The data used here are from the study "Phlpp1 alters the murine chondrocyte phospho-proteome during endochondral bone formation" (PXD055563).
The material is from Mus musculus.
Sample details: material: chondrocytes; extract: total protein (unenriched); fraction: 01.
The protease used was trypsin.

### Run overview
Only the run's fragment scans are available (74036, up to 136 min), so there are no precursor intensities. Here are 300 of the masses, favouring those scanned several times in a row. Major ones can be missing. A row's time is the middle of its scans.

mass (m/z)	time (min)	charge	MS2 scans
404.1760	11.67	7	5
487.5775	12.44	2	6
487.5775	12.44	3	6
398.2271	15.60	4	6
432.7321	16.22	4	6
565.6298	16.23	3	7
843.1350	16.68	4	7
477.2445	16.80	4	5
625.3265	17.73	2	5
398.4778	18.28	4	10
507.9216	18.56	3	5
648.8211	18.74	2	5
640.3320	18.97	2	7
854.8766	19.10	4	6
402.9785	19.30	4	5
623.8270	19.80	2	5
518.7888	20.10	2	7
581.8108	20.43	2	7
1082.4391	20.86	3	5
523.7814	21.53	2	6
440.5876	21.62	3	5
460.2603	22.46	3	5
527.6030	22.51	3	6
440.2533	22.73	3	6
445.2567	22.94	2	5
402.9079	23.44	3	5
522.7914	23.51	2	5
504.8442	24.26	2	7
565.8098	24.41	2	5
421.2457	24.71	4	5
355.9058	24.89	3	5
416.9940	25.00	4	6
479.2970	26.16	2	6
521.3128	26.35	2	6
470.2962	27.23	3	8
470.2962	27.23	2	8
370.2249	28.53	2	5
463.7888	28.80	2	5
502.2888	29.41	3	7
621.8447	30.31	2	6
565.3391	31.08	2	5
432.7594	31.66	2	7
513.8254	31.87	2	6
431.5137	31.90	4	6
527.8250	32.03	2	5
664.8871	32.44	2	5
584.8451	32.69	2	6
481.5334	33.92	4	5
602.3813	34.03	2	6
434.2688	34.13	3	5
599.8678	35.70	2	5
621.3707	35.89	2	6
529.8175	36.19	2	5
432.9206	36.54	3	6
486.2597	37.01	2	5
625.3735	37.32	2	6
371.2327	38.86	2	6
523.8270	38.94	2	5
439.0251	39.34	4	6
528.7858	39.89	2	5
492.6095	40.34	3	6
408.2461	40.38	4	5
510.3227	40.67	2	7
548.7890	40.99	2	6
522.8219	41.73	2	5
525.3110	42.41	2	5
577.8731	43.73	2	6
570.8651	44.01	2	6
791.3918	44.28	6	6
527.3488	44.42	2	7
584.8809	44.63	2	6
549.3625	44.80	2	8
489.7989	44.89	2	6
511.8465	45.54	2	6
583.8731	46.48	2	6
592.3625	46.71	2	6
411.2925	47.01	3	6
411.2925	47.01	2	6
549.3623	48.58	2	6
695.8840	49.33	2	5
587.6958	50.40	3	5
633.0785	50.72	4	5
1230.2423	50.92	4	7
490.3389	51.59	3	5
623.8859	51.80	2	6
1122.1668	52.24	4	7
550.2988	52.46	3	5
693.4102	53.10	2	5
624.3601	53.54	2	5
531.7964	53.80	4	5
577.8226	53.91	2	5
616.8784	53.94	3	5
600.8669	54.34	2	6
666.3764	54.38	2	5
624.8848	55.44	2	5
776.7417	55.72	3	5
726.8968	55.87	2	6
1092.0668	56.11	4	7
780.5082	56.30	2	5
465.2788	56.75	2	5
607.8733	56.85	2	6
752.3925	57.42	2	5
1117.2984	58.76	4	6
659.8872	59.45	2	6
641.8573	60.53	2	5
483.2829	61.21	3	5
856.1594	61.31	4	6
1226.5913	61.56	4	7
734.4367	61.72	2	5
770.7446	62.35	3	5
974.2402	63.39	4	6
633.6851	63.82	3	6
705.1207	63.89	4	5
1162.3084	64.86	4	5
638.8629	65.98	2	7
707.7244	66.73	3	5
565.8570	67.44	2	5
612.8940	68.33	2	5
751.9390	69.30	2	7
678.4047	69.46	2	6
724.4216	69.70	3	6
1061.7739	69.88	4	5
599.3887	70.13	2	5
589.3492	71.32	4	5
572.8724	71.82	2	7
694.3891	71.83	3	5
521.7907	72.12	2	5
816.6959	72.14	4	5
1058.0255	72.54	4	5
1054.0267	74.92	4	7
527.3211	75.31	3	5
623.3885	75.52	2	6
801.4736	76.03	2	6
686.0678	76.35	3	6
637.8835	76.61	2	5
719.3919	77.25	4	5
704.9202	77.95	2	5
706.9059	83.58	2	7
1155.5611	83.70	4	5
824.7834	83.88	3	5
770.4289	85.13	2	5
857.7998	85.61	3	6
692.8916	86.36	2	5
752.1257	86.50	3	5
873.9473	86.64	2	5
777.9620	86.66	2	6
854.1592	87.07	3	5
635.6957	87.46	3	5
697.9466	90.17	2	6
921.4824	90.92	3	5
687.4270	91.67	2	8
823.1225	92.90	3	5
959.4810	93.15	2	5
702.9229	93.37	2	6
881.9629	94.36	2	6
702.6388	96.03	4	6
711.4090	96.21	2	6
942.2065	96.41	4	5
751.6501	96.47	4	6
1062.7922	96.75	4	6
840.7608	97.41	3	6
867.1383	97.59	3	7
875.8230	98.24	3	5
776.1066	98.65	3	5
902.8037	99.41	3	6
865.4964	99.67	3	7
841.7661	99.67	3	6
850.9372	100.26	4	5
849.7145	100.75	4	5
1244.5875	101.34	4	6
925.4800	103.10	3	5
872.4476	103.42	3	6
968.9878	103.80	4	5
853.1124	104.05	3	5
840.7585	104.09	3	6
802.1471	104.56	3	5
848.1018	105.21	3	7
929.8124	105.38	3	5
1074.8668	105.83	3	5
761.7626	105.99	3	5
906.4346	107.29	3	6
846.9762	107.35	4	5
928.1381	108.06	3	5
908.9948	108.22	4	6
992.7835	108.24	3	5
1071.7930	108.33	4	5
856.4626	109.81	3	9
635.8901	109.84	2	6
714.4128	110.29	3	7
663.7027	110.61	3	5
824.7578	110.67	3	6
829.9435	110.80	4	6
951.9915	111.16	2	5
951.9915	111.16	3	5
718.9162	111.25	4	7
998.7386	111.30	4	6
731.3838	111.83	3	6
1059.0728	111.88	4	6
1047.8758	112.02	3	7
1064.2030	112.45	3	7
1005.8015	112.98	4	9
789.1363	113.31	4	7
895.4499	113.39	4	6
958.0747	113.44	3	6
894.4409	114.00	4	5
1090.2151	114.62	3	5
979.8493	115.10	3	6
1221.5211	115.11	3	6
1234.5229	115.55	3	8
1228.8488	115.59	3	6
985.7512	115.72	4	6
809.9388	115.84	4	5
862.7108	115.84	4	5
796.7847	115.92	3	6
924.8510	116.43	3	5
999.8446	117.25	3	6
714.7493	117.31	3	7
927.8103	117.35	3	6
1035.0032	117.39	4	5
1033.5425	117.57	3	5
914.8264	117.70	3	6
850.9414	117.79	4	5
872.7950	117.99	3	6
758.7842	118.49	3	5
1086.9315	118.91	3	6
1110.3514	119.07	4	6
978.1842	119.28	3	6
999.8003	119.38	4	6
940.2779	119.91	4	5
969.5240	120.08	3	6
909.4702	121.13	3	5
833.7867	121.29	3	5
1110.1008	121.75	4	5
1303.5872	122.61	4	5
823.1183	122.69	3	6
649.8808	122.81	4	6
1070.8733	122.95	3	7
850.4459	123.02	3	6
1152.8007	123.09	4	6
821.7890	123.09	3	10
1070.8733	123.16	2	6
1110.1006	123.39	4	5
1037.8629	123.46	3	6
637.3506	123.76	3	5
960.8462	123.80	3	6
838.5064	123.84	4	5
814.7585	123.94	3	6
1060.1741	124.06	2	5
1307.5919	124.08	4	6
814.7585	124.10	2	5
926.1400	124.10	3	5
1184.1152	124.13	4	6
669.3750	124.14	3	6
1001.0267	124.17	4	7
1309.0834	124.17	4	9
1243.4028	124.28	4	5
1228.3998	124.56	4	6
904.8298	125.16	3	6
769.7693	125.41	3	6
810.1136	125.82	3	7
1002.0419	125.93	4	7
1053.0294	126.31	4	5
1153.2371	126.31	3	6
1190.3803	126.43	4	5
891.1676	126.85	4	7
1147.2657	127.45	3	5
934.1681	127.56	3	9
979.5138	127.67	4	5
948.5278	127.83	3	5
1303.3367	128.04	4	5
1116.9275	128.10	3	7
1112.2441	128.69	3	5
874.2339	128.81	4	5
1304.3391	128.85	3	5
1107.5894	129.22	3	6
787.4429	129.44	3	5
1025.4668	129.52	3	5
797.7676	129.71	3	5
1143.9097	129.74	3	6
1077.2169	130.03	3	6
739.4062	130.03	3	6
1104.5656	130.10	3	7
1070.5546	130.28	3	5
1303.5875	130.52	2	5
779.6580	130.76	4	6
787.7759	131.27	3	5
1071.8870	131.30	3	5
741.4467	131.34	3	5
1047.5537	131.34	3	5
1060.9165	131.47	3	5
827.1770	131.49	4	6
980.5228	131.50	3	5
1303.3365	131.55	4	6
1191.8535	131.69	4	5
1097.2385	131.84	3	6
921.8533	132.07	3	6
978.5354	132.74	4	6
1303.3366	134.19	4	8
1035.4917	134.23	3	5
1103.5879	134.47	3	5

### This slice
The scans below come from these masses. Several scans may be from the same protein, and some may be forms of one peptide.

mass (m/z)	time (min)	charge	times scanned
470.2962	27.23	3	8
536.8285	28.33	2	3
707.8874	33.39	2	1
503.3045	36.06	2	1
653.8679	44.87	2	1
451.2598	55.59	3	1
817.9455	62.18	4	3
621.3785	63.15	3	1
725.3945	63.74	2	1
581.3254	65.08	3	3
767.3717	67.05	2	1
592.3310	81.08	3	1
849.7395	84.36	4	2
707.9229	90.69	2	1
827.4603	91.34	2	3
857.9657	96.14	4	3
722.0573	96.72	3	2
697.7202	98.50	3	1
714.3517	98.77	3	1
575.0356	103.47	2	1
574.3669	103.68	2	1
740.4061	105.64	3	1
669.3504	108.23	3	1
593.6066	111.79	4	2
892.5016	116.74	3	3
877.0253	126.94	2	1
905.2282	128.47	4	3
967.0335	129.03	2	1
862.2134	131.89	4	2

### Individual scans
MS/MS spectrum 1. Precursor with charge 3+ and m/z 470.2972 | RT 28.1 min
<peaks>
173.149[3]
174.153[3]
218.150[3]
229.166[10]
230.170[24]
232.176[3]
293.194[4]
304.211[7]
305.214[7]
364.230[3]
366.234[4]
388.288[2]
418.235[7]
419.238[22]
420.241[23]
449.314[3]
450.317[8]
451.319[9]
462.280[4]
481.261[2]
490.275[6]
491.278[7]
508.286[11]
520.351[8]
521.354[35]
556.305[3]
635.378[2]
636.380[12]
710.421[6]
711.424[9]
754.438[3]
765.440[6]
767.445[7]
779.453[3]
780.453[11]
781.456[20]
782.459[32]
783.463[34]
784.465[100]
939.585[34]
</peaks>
Match: no confident match

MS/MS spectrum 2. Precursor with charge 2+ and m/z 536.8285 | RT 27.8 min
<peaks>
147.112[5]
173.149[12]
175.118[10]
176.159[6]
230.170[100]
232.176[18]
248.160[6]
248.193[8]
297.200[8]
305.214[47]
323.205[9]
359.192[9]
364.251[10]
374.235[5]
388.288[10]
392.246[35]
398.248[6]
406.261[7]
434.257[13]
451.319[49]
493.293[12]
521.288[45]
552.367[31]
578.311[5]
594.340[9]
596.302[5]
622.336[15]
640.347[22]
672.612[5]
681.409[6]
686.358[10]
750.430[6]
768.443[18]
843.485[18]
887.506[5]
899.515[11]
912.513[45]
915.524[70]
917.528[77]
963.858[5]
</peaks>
Match: not identified

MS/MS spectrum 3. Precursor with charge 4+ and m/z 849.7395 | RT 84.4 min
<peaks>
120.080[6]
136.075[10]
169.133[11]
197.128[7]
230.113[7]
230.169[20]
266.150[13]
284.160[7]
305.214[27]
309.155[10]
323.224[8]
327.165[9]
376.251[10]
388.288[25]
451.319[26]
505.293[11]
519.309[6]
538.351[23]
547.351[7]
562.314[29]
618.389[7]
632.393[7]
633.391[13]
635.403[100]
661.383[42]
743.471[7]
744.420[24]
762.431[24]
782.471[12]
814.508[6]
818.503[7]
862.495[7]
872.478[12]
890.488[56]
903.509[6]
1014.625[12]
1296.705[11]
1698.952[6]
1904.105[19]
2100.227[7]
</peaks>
Match: [TMTpro]-AEGVTQPVSLANK[TMTpro]PVPTQSTFPSK[TMTpro] (0.99)
Fragment assignments: 451.319 [y1], 538.351 [y2], 635.403 [y3], 782.471 [y4], 1296.705 [y9], 376.251 [b1], 505.293 [b2], 562.314 [b3], 661.383 [b4], 762.431 [b5], 890.488 [b6], 1904.105 [b13], 2100.227 [b15], 744.420 [b5-18], 872.478 [b6-18], 633.391 [a4], 862.495 [a6], 169.133 [int. PV-28], 197.128 [int. PV], 230.113 [int. TQ], 266.150 [int. PVS-18], 284.160 [int. PVS], 309.155 [int. TQP-18], 327.165 [int. TQP], 547.351 [int. NK[TMTpro]], 618.389 [int. ANK[TMTpro]], 743.471 [int. NK[TMTpro]PV], 120.080 [F immonium], 305.214 [intact tag]

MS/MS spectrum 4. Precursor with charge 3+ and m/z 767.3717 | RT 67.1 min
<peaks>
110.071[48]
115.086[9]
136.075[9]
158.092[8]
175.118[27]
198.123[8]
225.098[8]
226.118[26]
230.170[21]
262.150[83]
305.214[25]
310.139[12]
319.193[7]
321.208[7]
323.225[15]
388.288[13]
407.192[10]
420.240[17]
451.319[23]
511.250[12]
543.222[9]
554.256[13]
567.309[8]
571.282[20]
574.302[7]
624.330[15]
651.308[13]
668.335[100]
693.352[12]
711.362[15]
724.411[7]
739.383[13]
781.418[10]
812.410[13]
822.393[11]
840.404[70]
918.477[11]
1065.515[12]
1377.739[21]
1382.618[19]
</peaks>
Match: [TMTpro]-DFGSEPQMADHLPPPDSR (0.99)
Fragment assignments: 175.118 [y1], 262.150 [y2], 571.282 [y5], 668.335 [y6], 781.418 [y7], 918.477 [y8], 420.240 [b1], 567.309 [b2], 624.330 [b3], 711.362 [b4], 840.404 [b5], 1065.515 [b7], 1382.618 [b10], 158.092 [y1-17], 554.256 [y5-17], 651.308 [y6-17], 693.352 [b4-18], 822.393 [b5-18], 812.410 [a5], 198.123 [int. PQ-28], 226.118 [int. PQ], 310.139 [int. PPD], 407.192 [int. PPPD], 543.222 [int. PQMAD], 110.071 [H immonium], 305.214 [intact tag]

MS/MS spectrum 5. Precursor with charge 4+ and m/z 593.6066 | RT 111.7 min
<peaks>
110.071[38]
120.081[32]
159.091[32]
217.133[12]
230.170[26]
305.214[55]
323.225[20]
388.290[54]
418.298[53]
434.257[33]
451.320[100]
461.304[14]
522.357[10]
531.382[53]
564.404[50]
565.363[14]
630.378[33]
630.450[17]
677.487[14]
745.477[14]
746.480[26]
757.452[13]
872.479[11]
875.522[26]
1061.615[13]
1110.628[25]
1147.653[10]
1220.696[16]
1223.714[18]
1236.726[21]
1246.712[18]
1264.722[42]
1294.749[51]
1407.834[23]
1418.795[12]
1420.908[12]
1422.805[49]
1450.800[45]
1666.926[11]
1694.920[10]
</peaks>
Match: [TMTpro]-EIYRPVTTWPFIIK[TMTpro] (0.90)
Fragment assignments: 451.320 [y1], 564.404 [y2], 677.487 [y3], 461.304 [y5^2], 434.257 [b1], 1264.722 [b8], 1450.800 [b9], 1694.920 [b11], 1246.712 [b8-18], 1236.726 [a8], 1422.805 [a9], 1666.926 [a11], 120.081 [F immonium], 159.091 [W immonium], 305.214 [intact tag]

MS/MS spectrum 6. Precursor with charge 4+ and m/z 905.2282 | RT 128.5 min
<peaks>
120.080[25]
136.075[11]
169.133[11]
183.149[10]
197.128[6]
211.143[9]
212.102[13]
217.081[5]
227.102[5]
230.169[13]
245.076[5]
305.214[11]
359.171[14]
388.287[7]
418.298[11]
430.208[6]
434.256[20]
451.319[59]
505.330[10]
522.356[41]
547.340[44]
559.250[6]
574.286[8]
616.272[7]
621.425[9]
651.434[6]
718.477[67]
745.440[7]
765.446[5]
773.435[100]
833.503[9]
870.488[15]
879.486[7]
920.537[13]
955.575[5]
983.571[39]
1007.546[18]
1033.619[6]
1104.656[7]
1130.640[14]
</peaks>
Match: [TMTpro]-ELPEPLFTDEFYPNFAEGIALSDPVAK[TMTpro] (0.99)
Fragment assignments: 451.319 [y1], 522.356 [y2], 621.425 [y3], 718.477 [y4], 833.503 [y5], 920.537 [y6], 1033.619 [y7], 1104.656 [y8], 434.256 [b1], 547.340 [b2], 773.435 [b4], 870.488 [b5], 983.571 [b6], 1130.640 [b7], 505.330 [y2-17], 745.440 [a4], 955.575 [a6], 169.133 [int. PV-28], 183.149 [int. LP-28], 197.128 [int. PV], 211.143 [int. LP], 212.102 [int. PN], 217.081 [int. TD], 227.102 [int. PE], 245.076 [int. DE], 359.171 [int. PNF], 430.208 [int. PNFA], 559.250 [int. PNFAE], 574.286 [int. PLFTD], 616.272 [int. PNFAEG], 120.080 [F immonium], 136.075 [Y immonium], 305.214 [intact tag]

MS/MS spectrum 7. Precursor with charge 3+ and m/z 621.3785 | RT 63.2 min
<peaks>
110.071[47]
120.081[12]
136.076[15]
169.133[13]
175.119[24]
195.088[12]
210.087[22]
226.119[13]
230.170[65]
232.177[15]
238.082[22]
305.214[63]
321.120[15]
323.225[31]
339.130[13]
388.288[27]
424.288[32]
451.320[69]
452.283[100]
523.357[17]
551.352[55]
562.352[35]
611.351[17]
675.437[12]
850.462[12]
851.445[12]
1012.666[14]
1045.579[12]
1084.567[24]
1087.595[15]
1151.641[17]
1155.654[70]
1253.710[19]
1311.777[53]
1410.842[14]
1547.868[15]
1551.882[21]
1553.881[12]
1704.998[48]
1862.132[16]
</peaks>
Match: [TMTpro]-FVPSDEK[TMTpro]K[TMTpro] (0.95)
Fragment assignments: 451.320 [y1], 1012.666 [y3], 1311.777 [y6], 1410.842 [y7], 452.283 [b1], 551.352 [b2], 850.462 [b5], 424.288 [a1], 523.357 [a2], 1862.132 [precursor], 120.081 [F immonium], 305.214 [intact tag]

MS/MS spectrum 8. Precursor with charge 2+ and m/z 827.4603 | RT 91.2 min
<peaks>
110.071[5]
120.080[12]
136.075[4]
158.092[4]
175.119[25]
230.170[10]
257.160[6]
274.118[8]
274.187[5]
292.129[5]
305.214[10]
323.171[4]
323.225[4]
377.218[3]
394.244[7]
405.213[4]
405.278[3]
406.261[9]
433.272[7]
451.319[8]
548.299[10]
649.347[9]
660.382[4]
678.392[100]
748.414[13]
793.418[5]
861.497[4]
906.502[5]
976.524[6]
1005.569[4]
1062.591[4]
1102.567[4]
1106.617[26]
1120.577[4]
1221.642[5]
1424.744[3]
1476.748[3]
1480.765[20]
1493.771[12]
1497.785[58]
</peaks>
Match: [TMTpro]-QDTVIDGSFIVR (0.99)
Fragment assignments: 175.119 [y1], 274.187 [y2], 678.392 [y6], 793.418 [y7], 906.502 [y8], 1005.569 [y9], 1106.617 [y10], 1221.642 [y11], 433.272 [b1], 548.299 [b2], 649.347 [b3], 748.414 [b4], 861.497 [b5], 976.524 [b6], 1120.577 [b8], 158.092 [y1-17], 257.160 [y2-17], 660.382 [y6-18], 1102.567 [b8-18], 405.278 [a1], 274.118 [int. GSF-18], 292.129 [int. GSF], 405.213 [int. GSFI], 120.080 [F immonium], 305.214 [intact tag]

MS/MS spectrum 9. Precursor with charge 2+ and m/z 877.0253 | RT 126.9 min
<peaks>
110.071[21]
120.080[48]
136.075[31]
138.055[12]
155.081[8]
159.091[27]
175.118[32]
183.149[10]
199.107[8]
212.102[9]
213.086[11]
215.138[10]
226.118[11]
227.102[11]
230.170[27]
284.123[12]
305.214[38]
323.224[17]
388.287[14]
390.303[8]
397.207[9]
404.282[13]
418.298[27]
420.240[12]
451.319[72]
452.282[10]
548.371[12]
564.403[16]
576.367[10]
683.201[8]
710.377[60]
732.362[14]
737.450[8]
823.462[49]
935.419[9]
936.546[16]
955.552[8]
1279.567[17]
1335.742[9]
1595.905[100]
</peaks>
Match: [TMTpro]-LTAFAFPGELLLR at M+1 (0.60)
Fragment assignments: 175.118 [y1], 418.298 [b1], 737.450 [b4], 955.552 [b6], 390.303 [a1], 120.080 [F immonium], 305.214 [intact tag]

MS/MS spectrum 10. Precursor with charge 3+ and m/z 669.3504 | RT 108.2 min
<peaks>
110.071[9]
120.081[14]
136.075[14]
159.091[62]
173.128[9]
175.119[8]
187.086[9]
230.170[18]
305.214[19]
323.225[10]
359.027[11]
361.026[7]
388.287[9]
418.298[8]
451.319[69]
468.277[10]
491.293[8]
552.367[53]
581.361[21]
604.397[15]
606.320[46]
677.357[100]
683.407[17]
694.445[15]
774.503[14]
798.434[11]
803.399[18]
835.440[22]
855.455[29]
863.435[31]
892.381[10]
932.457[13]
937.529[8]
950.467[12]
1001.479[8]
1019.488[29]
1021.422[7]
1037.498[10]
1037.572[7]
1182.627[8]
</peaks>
Match: [TMTpro]-WDAWSSLGDMTK[TMTpro] at M+1 (0.99)
Fragment assignments: 451.319 [y1], 552.367 [y2], 683.407 [y3], 798.434 [y4], 855.455 [y5], 491.293 [b1], 606.320 [b2], 677.357 [b3], 863.435 [b4], 950.467 [b5], 1037.498 [b6], 932.457 [b5-18], 1019.488 [b6-18], 835.440 [a4], 159.091 [W immonium], 305.214 [intact tag]

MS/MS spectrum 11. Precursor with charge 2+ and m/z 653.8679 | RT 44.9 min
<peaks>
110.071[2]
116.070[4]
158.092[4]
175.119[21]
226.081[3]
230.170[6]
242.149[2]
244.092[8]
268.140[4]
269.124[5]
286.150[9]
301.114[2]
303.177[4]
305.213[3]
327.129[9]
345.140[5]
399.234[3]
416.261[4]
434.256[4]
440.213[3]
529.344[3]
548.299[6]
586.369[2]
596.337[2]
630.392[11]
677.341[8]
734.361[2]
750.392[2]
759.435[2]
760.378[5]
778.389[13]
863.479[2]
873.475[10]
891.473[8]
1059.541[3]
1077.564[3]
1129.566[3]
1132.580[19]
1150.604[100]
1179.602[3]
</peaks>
Match: [TMTpro]-ENETLIQR (0.99)
Fragment assignments: 175.119 [y1], 303.177 [y2], 416.261 [y3], 529.344 [y4], 630.392 [y5], 759.435 [y6], 873.475 [y7], 434.256 [b1], 548.299 [b2], 677.341 [b3], 778.389 [b4], 891.473 [b5], 158.092 [y1-17], 286.150 [y2-17], 399.234 [y3-17], 760.378 [b4-18], 750.392 [a4], 863.479 [a5], 327.129 [int. NET-18], 345.140 [int. NET], 305.213 [intact tag]

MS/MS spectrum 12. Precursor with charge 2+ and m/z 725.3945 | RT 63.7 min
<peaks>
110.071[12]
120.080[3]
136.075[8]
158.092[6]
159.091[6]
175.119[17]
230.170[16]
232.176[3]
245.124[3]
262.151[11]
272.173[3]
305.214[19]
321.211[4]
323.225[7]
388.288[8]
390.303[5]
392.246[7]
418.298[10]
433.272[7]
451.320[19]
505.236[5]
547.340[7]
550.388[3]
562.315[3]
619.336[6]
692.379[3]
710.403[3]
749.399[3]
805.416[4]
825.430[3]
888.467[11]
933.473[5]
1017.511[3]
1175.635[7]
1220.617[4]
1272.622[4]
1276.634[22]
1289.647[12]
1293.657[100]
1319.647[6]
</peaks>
Match: [TMTpro]-QEGWQLAASR (0.99)
Fragment assignments: 175.119 [y1], 262.151 [y2], 888.467 [y8], 1017.511 [y9], 433.272 [b1], 562.315 [b2], 619.336 [b3], 805.416 [b4], 933.473 [b5], 158.092 [y1-17], 245.124 [y2-17], 159.091 [W immonium], 305.214 [intact tag]

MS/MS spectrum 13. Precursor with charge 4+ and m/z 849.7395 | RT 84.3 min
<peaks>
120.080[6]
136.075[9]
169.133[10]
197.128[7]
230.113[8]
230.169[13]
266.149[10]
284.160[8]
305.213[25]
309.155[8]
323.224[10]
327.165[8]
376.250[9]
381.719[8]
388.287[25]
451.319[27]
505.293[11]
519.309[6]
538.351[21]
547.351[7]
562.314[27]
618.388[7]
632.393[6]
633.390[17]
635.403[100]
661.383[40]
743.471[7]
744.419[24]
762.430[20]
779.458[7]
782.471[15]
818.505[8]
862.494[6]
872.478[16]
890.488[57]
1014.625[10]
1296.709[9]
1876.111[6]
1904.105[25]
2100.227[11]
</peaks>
The same precursor as scan 3 and at about the same time. The peaks in common include that scan's b6, b13, b15, y1, y2, y3, y4 and y9.
Match: [TMTpro]-AEGVTQPVSLANK[TMTpro]PVPTQSTFPSK[TMTpro] (0.99)
Fragment assignments: 451.319 [y1], 538.351 [y2], 635.403 [y3], 782.471 [y4], 1296.709 [y9], 376.250 [b1], 505.293 [b2], 562.314 [b3], 661.383 [b4], 762.430 [b5], 890.488 [b6], 1904.105 [b13], 2100.227 [b15], 744.419 [b5-18], 872.478 [b6-18], 633.390 [a4], 862.494 [a6], 1876.111 [a13], 169.133 [int. PV-28], 197.128 [int. PV], 230.113 [int. TQ], 266.149 [int. PVS-18], 284.160 [int. PVS], 309.155 [int. TQP-18], 327.165 [int. TQP], 547.351 [int. NK[TMTpro]], 618.388 [int. ANK[TMTpro]], 743.471 [int. NK[TMTpro]PV], 120.080 [F immonium], 305.213 [intact tag]

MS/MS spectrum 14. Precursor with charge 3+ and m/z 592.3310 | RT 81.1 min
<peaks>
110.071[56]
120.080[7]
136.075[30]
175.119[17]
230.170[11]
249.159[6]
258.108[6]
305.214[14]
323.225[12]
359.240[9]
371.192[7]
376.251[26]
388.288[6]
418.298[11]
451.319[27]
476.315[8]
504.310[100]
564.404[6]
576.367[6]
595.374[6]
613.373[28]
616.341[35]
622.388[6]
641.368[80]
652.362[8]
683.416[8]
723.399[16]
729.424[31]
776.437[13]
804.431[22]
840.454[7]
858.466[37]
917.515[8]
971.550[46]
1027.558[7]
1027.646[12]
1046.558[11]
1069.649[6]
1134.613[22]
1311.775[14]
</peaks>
Match: [TMTpro]-AQHYLELGAEIAR (0.99)
Fragment assignments: 175.119 [y1], 359.240 [y3], 616.341 [y6], 729.424 [y7], 858.466 [y8], 971.550 [y9], 1134.613 [y10], 376.251 [b1], 504.310 [b2], 641.368 [b3], 804.431 [b4], 917.515 [b5], 1046.558 [b6], 840.454 [y8-18], 476.315 [a2], 613.373 [a3], 776.437 [a4], 258.108 [int. GAE], 371.192 [int. ELGA], 110.071 [H immonium], 136.075 [Y immonium], 305.214 [intact tag]

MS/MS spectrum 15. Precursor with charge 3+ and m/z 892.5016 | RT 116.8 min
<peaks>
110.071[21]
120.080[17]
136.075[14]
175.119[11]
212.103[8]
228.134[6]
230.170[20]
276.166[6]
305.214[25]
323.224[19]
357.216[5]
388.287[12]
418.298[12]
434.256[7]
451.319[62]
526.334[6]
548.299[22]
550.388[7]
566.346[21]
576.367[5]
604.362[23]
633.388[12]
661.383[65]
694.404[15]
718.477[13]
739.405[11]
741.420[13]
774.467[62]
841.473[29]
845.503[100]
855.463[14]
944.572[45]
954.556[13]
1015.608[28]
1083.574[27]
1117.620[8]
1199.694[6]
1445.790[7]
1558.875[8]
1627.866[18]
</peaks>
Match: [TMTpro]-ENIIAVATTNNLYIFQDK[TMTpro] (0.99)
Fragment assignments: 451.319 [y1], 566.346 [y2], 694.404 [y3], 841.473 [y4], 954.556 [y5], 1117.620 [y6], 434.256 [b1], 548.299 [b2], 661.383 [b3], 774.467 [b4], 845.503 [b5], 944.572 [b6], 1015.608 [b7], 1445.790 [b11], 1558.875 [b12], 1199.694 [b9-18], 633.388 [a3], 228.134 [int. NI], 120.080 [F immonium], 136.075 [Y immonium], 305.214 [intact tag]

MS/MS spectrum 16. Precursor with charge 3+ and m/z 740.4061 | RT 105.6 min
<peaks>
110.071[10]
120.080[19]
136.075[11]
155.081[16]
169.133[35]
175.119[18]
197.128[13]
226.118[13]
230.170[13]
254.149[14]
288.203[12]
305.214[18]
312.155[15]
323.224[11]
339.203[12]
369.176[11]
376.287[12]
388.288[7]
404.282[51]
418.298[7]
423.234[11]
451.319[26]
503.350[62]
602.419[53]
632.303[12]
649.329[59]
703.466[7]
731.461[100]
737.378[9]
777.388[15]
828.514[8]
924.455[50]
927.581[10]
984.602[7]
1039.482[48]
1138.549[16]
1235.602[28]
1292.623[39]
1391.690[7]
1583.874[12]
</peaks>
Match: [TMTpro]-VVVEPVGPVDFQPETFR (0.99)
Fragment assignments: 175.119 [y1], 423.234 [y3], 649.329 [y5], 777.388 [y6], 924.455 [y7], 1039.482 [y8], 1138.549 [y9], 1235.602 [y10], 1292.623 [y11], 1391.690 [y12], 404.282 [b1], 503.350 [b2], 602.419 [b3], 731.461 [b4], 828.514 [b5], 927.581 [b6], 984.602 [b7], 632.303 [y5-17], 376.287 [a1], 703.466 [a4], 155.081 [int. GP], 169.133 [int. PV-28], 197.128 [int. PV], 226.118 [int. QP], 254.149 [int. PVG], 312.155 [int. PVD], 369.176 [int. GPVD], 120.080 [F immonium], 305.214 [intact tag]

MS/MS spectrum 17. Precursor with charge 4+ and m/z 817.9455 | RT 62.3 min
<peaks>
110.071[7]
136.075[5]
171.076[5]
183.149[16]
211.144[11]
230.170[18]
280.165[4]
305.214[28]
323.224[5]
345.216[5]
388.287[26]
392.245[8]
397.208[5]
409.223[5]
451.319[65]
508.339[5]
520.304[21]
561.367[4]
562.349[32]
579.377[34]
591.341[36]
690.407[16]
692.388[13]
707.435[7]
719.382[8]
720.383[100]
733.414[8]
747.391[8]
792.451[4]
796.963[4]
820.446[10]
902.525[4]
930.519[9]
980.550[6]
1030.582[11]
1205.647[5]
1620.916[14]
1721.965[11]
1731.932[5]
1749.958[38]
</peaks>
Match: [TMTpro]-SQAEPLSGNK[TMTpro]EPLADTSNNQQK[TMTpro] (0.99)
Fragment assignments: 451.319 [y1], 579.377 [y2], 707.435 [y3], 392.245 [b1], 520.304 [b2], 591.341 [b3], 720.383 [b4], 930.519 [b6], 1620.916 [b10], 1749.958 [b11], 980.550 [b13^2], 561.367 [y2-18], 562.349 [y2-17], 690.407 [y3-17], 692.388 [a4], 902.525 [a6], 1721.965 [a11], 183.149 [int. PL-28], 211.144 [int. PL], 397.208 [int. PLAD], 733.414 [int. GNK[TMTpro]E], 305.214 [intact tag]

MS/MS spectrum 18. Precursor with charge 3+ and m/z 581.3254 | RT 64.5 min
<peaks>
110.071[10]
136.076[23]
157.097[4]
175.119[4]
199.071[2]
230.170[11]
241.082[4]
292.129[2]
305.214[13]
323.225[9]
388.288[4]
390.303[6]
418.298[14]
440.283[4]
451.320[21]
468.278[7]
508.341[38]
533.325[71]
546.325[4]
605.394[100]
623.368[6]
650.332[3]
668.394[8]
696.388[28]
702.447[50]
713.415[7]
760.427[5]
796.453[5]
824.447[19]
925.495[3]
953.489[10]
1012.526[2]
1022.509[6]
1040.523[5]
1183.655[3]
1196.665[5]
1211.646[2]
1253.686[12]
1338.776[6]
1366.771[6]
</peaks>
Match: [TMTpro]-LDYQESPPGK[TMTpro] (0.99)
Fragment assignments: 451.320 [y1], 508.341 [y2], 605.394 [y3], 702.447 [y4], 418.298 [b1], 533.325 [b2], 696.388 [b3], 824.447 [b4], 953.489 [b5], 1040.523 [b6], 1022.509 [b6-18], 390.303 [a1], 668.394 [a3], 796.453 [a4], 925.495 [a5], 1012.526 [a6], 292.129 [int. YQ], 136.076 [Y immonium], 305.214 [intact tag]

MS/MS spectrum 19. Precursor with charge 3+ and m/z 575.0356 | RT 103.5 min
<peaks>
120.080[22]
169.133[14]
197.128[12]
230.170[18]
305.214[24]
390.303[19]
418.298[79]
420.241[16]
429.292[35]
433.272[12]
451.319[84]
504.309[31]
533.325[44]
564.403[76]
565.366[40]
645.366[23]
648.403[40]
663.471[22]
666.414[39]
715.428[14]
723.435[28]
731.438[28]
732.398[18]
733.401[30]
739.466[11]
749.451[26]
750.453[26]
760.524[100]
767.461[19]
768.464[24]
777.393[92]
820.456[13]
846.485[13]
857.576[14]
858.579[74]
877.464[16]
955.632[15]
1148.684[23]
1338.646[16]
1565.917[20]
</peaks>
Match: [TMTpro]-LFTTPPPVIK[TMTpro] at M+2 (0.99)
Fragment assignments: 451.319 [y1], 564.403 [y2], 663.471 [y3], 760.524 [y4], 857.576 [y5], 429.292 [y5^2], 418.298 [b1], 565.366 [b2], 666.414 [b3], 767.461 [b4], 648.403 [b3-18], 749.451 [b4-18], 390.303 [a1], 739.466 [a4], 169.133 [int. PV-28], 197.128 [int. PV], 120.080 [F immonium], 305.214 [intact tag], 750.453 [b4-18+i], 768.464 [b4+i], 858.579 [y5+i]

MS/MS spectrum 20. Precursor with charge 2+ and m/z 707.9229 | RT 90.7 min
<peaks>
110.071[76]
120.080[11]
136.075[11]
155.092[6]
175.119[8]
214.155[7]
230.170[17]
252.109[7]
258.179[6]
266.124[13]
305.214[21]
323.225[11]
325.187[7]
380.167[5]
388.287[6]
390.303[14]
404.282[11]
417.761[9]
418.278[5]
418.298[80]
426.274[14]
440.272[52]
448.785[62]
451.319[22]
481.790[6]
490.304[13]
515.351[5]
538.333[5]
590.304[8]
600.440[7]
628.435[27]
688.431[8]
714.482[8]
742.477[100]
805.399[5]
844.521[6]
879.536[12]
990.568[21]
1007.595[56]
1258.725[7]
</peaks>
Match: unassigned

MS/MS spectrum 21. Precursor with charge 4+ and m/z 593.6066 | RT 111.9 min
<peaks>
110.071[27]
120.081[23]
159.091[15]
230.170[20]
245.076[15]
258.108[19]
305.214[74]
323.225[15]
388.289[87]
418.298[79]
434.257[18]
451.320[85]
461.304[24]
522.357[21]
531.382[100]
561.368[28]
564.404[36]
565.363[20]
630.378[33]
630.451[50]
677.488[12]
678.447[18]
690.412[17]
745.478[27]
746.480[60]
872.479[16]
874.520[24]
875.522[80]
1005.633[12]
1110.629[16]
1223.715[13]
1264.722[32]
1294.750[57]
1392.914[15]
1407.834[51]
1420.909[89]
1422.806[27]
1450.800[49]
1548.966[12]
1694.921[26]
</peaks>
The same precursor as scan 5 and at about the same time. Shared peaks include that scan's b1, b8, b9, b11, y1, y2, y3 and y5^2.
Match: [TMTpro]-EIYRPVTTWPFIIK[TMTpro] (0.90)
Fragment assignments: 451.320 [y1], 564.404 [y2], 677.488 [y3], 461.304 [y5^2], 434.257 [b1], 1264.722 [b8], 1450.800 [b9], 1694.921 [b11], 1422.806 [a9], 120.081 [F immonium], 159.091 [W immonium], 305.214 [intact tag]

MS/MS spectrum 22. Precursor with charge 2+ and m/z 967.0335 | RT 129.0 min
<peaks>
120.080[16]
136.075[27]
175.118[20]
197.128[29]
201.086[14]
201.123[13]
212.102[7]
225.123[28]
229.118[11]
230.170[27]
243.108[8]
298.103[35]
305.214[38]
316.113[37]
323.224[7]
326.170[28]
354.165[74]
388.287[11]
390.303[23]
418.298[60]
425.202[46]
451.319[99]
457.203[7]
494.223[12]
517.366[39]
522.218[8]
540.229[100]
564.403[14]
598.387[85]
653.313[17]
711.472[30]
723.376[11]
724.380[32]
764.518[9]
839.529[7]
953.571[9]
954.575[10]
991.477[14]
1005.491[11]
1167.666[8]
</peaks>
Match: no reliable match

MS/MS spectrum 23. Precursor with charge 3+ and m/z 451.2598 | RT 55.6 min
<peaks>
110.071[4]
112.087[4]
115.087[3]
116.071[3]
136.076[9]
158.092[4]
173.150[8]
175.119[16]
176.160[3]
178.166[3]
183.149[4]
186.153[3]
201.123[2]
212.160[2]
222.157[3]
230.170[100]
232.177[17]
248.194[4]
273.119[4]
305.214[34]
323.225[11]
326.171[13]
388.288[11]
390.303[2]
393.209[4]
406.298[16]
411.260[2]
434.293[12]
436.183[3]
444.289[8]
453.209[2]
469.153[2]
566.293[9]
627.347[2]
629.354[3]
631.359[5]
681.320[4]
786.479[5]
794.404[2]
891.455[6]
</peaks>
Match: [TMTpro]-RPLDIYDR (0.99)
Fragment assignments: 175.119 [y1], 453.209 [y3], 566.293 [y4], 681.320 [y5], 794.404 [y6], 891.455 [y7], 786.479 [b4], 158.092 [y1-17], 273.119 [y2-17], 436.183 [y3-17], 112.087 [R-17 immonium], 136.076 [Y immonium], 305.214 [intact tag]

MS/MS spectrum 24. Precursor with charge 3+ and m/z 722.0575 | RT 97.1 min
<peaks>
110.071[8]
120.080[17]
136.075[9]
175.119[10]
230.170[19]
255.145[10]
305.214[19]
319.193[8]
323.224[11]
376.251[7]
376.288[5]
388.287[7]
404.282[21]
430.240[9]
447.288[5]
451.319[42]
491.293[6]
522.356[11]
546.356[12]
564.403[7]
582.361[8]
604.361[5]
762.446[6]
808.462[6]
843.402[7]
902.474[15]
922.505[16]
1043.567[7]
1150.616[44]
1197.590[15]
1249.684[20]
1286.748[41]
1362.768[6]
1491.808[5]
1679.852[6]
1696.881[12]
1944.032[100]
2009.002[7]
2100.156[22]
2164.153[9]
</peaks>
Match: [TMTpro]-VPVFRPM[Oxidation]DLMVEASPR (0.90)
Fragment assignments: 175.119 [y1], 430.240 [y4], 902.474 [y8], 404.282 [b1], 255.145 [y2-17], 1197.590 [y11-64], 1696.881 [y15-64], 376.288 [a1], 2164.153 [precursor], 120.080 [F immonium], 305.214 [intact tag]

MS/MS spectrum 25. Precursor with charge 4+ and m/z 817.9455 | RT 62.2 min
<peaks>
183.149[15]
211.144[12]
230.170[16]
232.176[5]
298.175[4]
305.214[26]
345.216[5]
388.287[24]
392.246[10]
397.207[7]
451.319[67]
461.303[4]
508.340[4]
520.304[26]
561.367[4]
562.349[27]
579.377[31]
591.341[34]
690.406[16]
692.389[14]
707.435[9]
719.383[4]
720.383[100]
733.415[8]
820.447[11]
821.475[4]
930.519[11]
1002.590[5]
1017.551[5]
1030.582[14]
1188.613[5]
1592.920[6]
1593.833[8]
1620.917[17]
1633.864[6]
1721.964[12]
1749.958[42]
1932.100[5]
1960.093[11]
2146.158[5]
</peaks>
Same precursor as scan 17 and at about the same time. Recurring here: that scan's b3, b4, b6, b10, b11, y1, y2 and y3.
Match: [TMTpro]-SQAEPLSGNK[TMTpro]EPLADTSNNQQK[TMTpro] (0.99)
Fragment assignments: 451.319 [y1], 579.377 [y2], 707.435 [y3], 821.475 [y4], 392.246 [b1], 520.304 [b2], 591.341 [b3], 720.383 [b4], 930.519 [b6], 1017.551 [b7], 1188.613 [b9], 1620.917 [b10], 1749.958 [b11], 1960.093 [b13], 2146.158 [b15], 561.367 [y2-18], 562.349 [y2-17], 690.406 [y3-17], 692.389 [a4], 1592.920 [a10], 1721.964 [a11], 1932.100 [a13], 183.149 [int. PL-28], 211.144 [int. PL], 298.175 [int. PLS], 397.207 [int. PLAD], 733.415 [int. GNK[TMTpro]E], 305.214 [intact tag]

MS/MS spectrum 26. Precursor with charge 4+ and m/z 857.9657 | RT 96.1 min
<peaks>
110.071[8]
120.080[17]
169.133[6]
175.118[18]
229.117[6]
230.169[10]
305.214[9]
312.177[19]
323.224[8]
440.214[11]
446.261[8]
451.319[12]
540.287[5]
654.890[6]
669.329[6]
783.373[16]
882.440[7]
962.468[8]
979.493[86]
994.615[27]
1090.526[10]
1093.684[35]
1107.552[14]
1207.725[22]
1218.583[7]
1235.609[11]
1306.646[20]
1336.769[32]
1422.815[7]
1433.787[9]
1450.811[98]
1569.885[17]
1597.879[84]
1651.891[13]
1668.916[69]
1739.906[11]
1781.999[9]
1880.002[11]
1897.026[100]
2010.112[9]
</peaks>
Match: [TMTpro]-QK[TMTpro]EVNENFAIDLIAQQPVNEVEHR (0.99)
Fragment assignments: 175.118 [y1], 312.177 [y2], 540.287 [y4], 669.329 [y5], 783.373 [y6], 882.440 [y7], 979.493 [y8], 1107.552 [y9], 1235.609 [y10], 1306.646 [y11], 994.615 [b3], 1093.684 [b4], 1207.725 [b5], 1336.769 [b6], 1450.811 [b7], 1597.879 [b8], 1668.916 [b9], 1781.999 [b10], 1897.026 [b11], 2010.112 [b12], 962.468 [y8-17], 1090.526 [y9-17], 1218.583 [y10-17], 1433.787 [b7-17], 1651.891 [b9-17], 1880.002 [b11-17], 1422.815 [a7], 1569.885 [a8], 229.117 [int. EV], 440.214 [int. PVNE], 110.071 [H immonium], 120.080 [F immonium], 305.214 [intact tag]

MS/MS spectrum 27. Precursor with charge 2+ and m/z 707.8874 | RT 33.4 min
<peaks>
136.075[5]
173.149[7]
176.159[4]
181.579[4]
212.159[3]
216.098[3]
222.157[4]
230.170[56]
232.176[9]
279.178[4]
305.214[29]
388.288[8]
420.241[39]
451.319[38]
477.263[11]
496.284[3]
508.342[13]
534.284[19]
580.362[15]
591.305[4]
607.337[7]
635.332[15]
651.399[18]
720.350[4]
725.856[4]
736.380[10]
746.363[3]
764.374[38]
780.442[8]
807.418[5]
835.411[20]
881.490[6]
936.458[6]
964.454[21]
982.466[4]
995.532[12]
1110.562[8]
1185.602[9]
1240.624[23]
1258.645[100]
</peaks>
Match: [TMTpro]-DNTEAEK[TMTpro] (0.99)
Fragment assignments: 451.319 [y1], 580.362 [y2], 651.399 [y3], 780.442 [y4], 881.490 [y5], 995.532 [y6], 420.241 [b1], 534.284 [b2], 635.332 [b3], 764.374 [b4], 835.411 [b5], 964.454 [b6], 746.363 [b4-18], 607.337 [a3], 736.380 [a4], 807.418 [a5], 936.458 [a6], 216.098 [int. NT], 305.214 [intact tag]

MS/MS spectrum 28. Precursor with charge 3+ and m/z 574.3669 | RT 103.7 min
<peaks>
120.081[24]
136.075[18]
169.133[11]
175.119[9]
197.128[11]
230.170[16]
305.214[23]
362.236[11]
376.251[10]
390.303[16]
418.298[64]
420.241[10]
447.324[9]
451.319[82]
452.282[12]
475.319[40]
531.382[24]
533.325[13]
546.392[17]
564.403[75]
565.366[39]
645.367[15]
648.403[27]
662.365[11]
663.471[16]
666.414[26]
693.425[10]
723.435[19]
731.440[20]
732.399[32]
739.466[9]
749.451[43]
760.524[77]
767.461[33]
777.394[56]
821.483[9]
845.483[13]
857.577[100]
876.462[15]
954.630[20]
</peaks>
Match: [TMTpro]-LFTTPPPVIK[TMTpro] (0.99)
Fragment assignments: 451.319 [y1], 564.403 [y2], 663.471 [y3], 760.524 [y4], 857.577 [y5], 954.630 [y6], 418.298 [b1], 565.366 [b2], 666.414 [b3], 767.461 [b4], 546.392 [y2-18], 648.403 [b3-18], 749.451 [b4-18], 390.303 [a1], 739.466 [a4], 169.133 [int. PV-28], 197.128 [int. PV], 120.081 [F immonium], 305.214 [intact tag]

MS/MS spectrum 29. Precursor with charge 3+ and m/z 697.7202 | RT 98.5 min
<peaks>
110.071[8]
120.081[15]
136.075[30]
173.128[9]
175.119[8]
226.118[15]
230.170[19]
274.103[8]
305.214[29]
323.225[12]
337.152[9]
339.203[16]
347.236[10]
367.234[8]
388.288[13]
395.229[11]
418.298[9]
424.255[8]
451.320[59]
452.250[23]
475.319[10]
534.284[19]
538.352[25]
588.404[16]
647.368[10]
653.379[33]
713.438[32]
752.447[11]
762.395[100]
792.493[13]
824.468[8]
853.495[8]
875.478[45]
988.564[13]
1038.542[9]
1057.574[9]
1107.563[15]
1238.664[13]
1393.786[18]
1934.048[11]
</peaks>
Match: [TMTpro]-NDIDIYSLTVDSK[TMTpro] (0.99)
Fragment assignments: 451.320 [y1], 538.352 [y2], 653.379 [y3], 752.447 [y4], 853.495 [y5], 534.284 [b2], 647.368 [b3], 762.395 [b4], 875.478 [b5], 1038.542 [b6], 1238.664 [b8], 1107.563 [b7-18], 136.075 [Y immonium], 305.214 [intact tag]

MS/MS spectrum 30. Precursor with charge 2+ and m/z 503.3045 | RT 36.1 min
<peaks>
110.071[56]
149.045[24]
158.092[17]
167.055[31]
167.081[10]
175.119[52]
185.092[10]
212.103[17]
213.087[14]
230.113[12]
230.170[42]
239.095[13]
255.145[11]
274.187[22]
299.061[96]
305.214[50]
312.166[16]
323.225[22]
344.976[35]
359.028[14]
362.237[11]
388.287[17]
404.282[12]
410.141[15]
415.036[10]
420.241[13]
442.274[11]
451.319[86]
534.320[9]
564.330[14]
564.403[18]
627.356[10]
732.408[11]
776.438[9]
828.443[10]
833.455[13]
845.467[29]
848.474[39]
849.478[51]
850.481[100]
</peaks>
Match: [TMTpro]-TSAIGPR (0.50); alternatively [TMTpro]-GTTGLPR (0.35)
Fragment assignments for the first candidate: 175.119 [y1], 442.274 [y4], 564.330 [b3], 158.092 [y1-17], 255.145 [y2-17], 312.166 [y3-17], 305.214 [intact tag]

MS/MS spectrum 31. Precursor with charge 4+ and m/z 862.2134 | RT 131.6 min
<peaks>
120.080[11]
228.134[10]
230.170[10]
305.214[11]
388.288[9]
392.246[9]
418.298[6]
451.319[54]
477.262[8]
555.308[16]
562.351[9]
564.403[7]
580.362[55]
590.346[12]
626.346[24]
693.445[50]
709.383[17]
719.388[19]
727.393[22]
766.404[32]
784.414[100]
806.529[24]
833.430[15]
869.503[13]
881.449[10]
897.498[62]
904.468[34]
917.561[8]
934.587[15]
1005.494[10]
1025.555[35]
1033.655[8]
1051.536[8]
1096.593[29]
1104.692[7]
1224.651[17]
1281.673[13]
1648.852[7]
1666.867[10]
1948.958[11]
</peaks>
Match: [TMTpro]-SYATGIQAQGGTNINDAMLMAVQLLEK[TMTpro] (0.99)
Fragment assignments: 451.319 [y1], 580.362 [y2], 693.445 [y3], 806.529 [y4], 934.587 [y5], 1033.655 [y6], 1104.692 [y7], 392.246 [b1], 555.308 [b2], 626.346 [b3], 727.393 [b4], 784.414 [b5], 897.498 [b6], 1025.555 [b7], 1096.593 [b8], 1224.651 [b9], 1281.673 [b10], 1666.867 [b14], 562.351 [y2-18], 917.561 [y5-17], 709.383 [b4-18], 766.404 [b5-18], 1648.852 [b14-18], 1948.958 [b17-18], 869.503 [a6], 228.134 [int. NI], 305.214 [intact tag]

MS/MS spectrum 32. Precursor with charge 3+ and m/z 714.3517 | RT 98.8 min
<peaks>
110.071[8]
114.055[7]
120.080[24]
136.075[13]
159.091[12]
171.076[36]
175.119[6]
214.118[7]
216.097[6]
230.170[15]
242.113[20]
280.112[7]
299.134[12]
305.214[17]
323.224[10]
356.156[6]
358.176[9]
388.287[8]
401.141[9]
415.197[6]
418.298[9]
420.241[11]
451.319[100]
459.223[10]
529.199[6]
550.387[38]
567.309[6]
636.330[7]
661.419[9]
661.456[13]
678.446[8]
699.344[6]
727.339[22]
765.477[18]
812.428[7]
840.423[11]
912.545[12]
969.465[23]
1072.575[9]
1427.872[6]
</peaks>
Match: [Acetyl]-AGAGGGNDIQWC[Carbamidomethyl]FSQVK[TMTpro] (0.99)
Fragment assignments: 451.319 [y1], 550.387 [y2], 678.446 [y3], 765.477 [y4], 912.545 [y5], 1072.575 [y6], 114.055 [b1], 171.076 [b2], 242.113 [b3], 299.134 [b4], 356.156 [b5], 661.419 [y3-17], 214.118 [a3], 216.097 [int. SQ], 120.080 [F immonium], 159.091 [W immonium], 305.214 [intact tag]

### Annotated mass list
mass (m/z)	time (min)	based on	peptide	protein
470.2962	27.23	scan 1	not assigned	-
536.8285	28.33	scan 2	not assigned	-
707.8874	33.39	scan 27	[TMTpro]-DNTEAEK[TMTpro]	Sap30bp
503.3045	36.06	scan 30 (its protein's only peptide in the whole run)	[TMTpro]-TSAIGPR (uncertain)	Fkrp, if the peptide is right (rests on one peptide)
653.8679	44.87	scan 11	[TMTpro]-ENETLIQR	Cdc73
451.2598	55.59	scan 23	[TMTpro]-RPLDIYDR	Ylpm1
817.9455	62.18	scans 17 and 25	[TMTpro]-SQAEPLSGNK[TMTpro]EPLADTSNNQQK[TMTpro]	Ylpm1
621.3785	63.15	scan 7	[TMTpro]-FVPSDEK[TMTpro]K[TMTpro]	Cdc73
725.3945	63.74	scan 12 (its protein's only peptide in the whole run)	[TMTpro]-QEGWQLAASR	Dxo (rests on one peptide)
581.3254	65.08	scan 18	[TMTpro]-LDYQESPPGK[TMTpro]	ITIH4 of Bos taurus, a contaminant
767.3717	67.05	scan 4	[TMTpro]-DFGSEPQMADHLPPPDSR	Ylpm1
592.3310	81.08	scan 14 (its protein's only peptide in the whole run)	[TMTpro]-AQHYLELGAEIAR	Man1a1 (rests on one peptide)
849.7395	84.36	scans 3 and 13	[TMTpro]-AEGVTQPVSLANK[TMTpro]PVPTQSTFPSK[TMTpro]	Ylpm1
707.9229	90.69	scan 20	not assigned	-
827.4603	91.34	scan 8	[TMTpro]-QDTVIDGSFIVR	ITIH4 of Bos taurus, a contaminant
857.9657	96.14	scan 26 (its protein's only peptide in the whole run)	[TMTpro]-QK[TMTpro]EVNENFAIDLIAQQPVNEVEHR	Ndufs6 (rests on one peptide)
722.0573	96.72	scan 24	[TMTpro]-VPVFRPM[Oxidation]DLMVEASPR	Ppp2r2a
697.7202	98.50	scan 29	[TMTpro]-NDIDIYSLTVDSK[TMTpro]	ITIH4 of Bos taurus, a contaminant
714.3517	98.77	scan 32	[Acetyl]-AGAGGGNDIQWC[Carbamidomethyl]FSQVK[TMTpro]	Ppp2r2a
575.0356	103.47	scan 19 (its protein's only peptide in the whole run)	[TMTpro]-LFTTPPPVIK[TMTpro] at M+2	Dhx37 (rests on one peptide)
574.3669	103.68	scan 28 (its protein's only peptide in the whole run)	[TMTpro]-LFTTPPPVIK[TMTpro]	Dhx37 (rests on one peptide)
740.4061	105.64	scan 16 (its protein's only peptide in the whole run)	[TMTpro]-VVVEPVGPVDFQPETFR	Mrpl37 (rests on one peptide)
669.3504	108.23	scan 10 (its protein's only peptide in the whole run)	[TMTpro]-WDAWSSLGDMTK[TMTpro] at M+1	Acbd5 (rests on one peptide)
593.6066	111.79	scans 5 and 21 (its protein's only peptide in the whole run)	[TMTpro]-EIYRPVTTWPFIIK[TMTpro]	Moxd1 (rests on one peptide)
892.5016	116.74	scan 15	[TMTpro]-ENIIAVATTNNLYIFQDK[TMTpro]	Ppp2r2a
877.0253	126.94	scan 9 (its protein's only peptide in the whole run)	[TMTpro]-LTAFAFPGELLLR at M+1 (uncertain)	Slc1a5, if the peptide is right (rests on one peptide)
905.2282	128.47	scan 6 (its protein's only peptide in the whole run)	[TMTpro]-ELPEPLFTDEFYPNFAEGIALSDPVAK[TMTpro]	Bcr (rests on one peptide)
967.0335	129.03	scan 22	not assigned	-
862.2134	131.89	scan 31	[TMTpro]-SYATGIQAQGGTNINDAMLMAVQLLEK[TMTpro]	ITIH4 of Bos taurus, a contaminant

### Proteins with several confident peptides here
- Scans 3, 4, 13, 17, 23 and 25: 4 peptides of YLP motif-containing protein 1 (Ylpm1, D3YWX2). These scans cover residues 853-874, 937-960, 1290-1297 and 1473-1490 of its 2139 residues.
- Scans 7 and 11: 2 peptides of Parafibromin (Cdc73, Q8JZM7). These scans cover residues 386-393 and 400-407 of its 531 residues.
- Scans 8, 18, 29 and 31: 4 peptides of Inter-alpha-trypsin inhibitor heavy chain H4 (ITIH4, Q3T052, Bos taurus), a common contaminant. These scans cover residues 32-44, 230-241, 340-366 and 898-907 of its 916 residues.
- Scans 15, 24 and 32: 3 peptides of Serine/threonine-protein phosphatase 2A 55 kDa regulatory subunit B alpha isoform (Ppp2r2a, Q6P1F6). These scans cover residues 2-18, 154-169 and 428-445 of its 447 residues.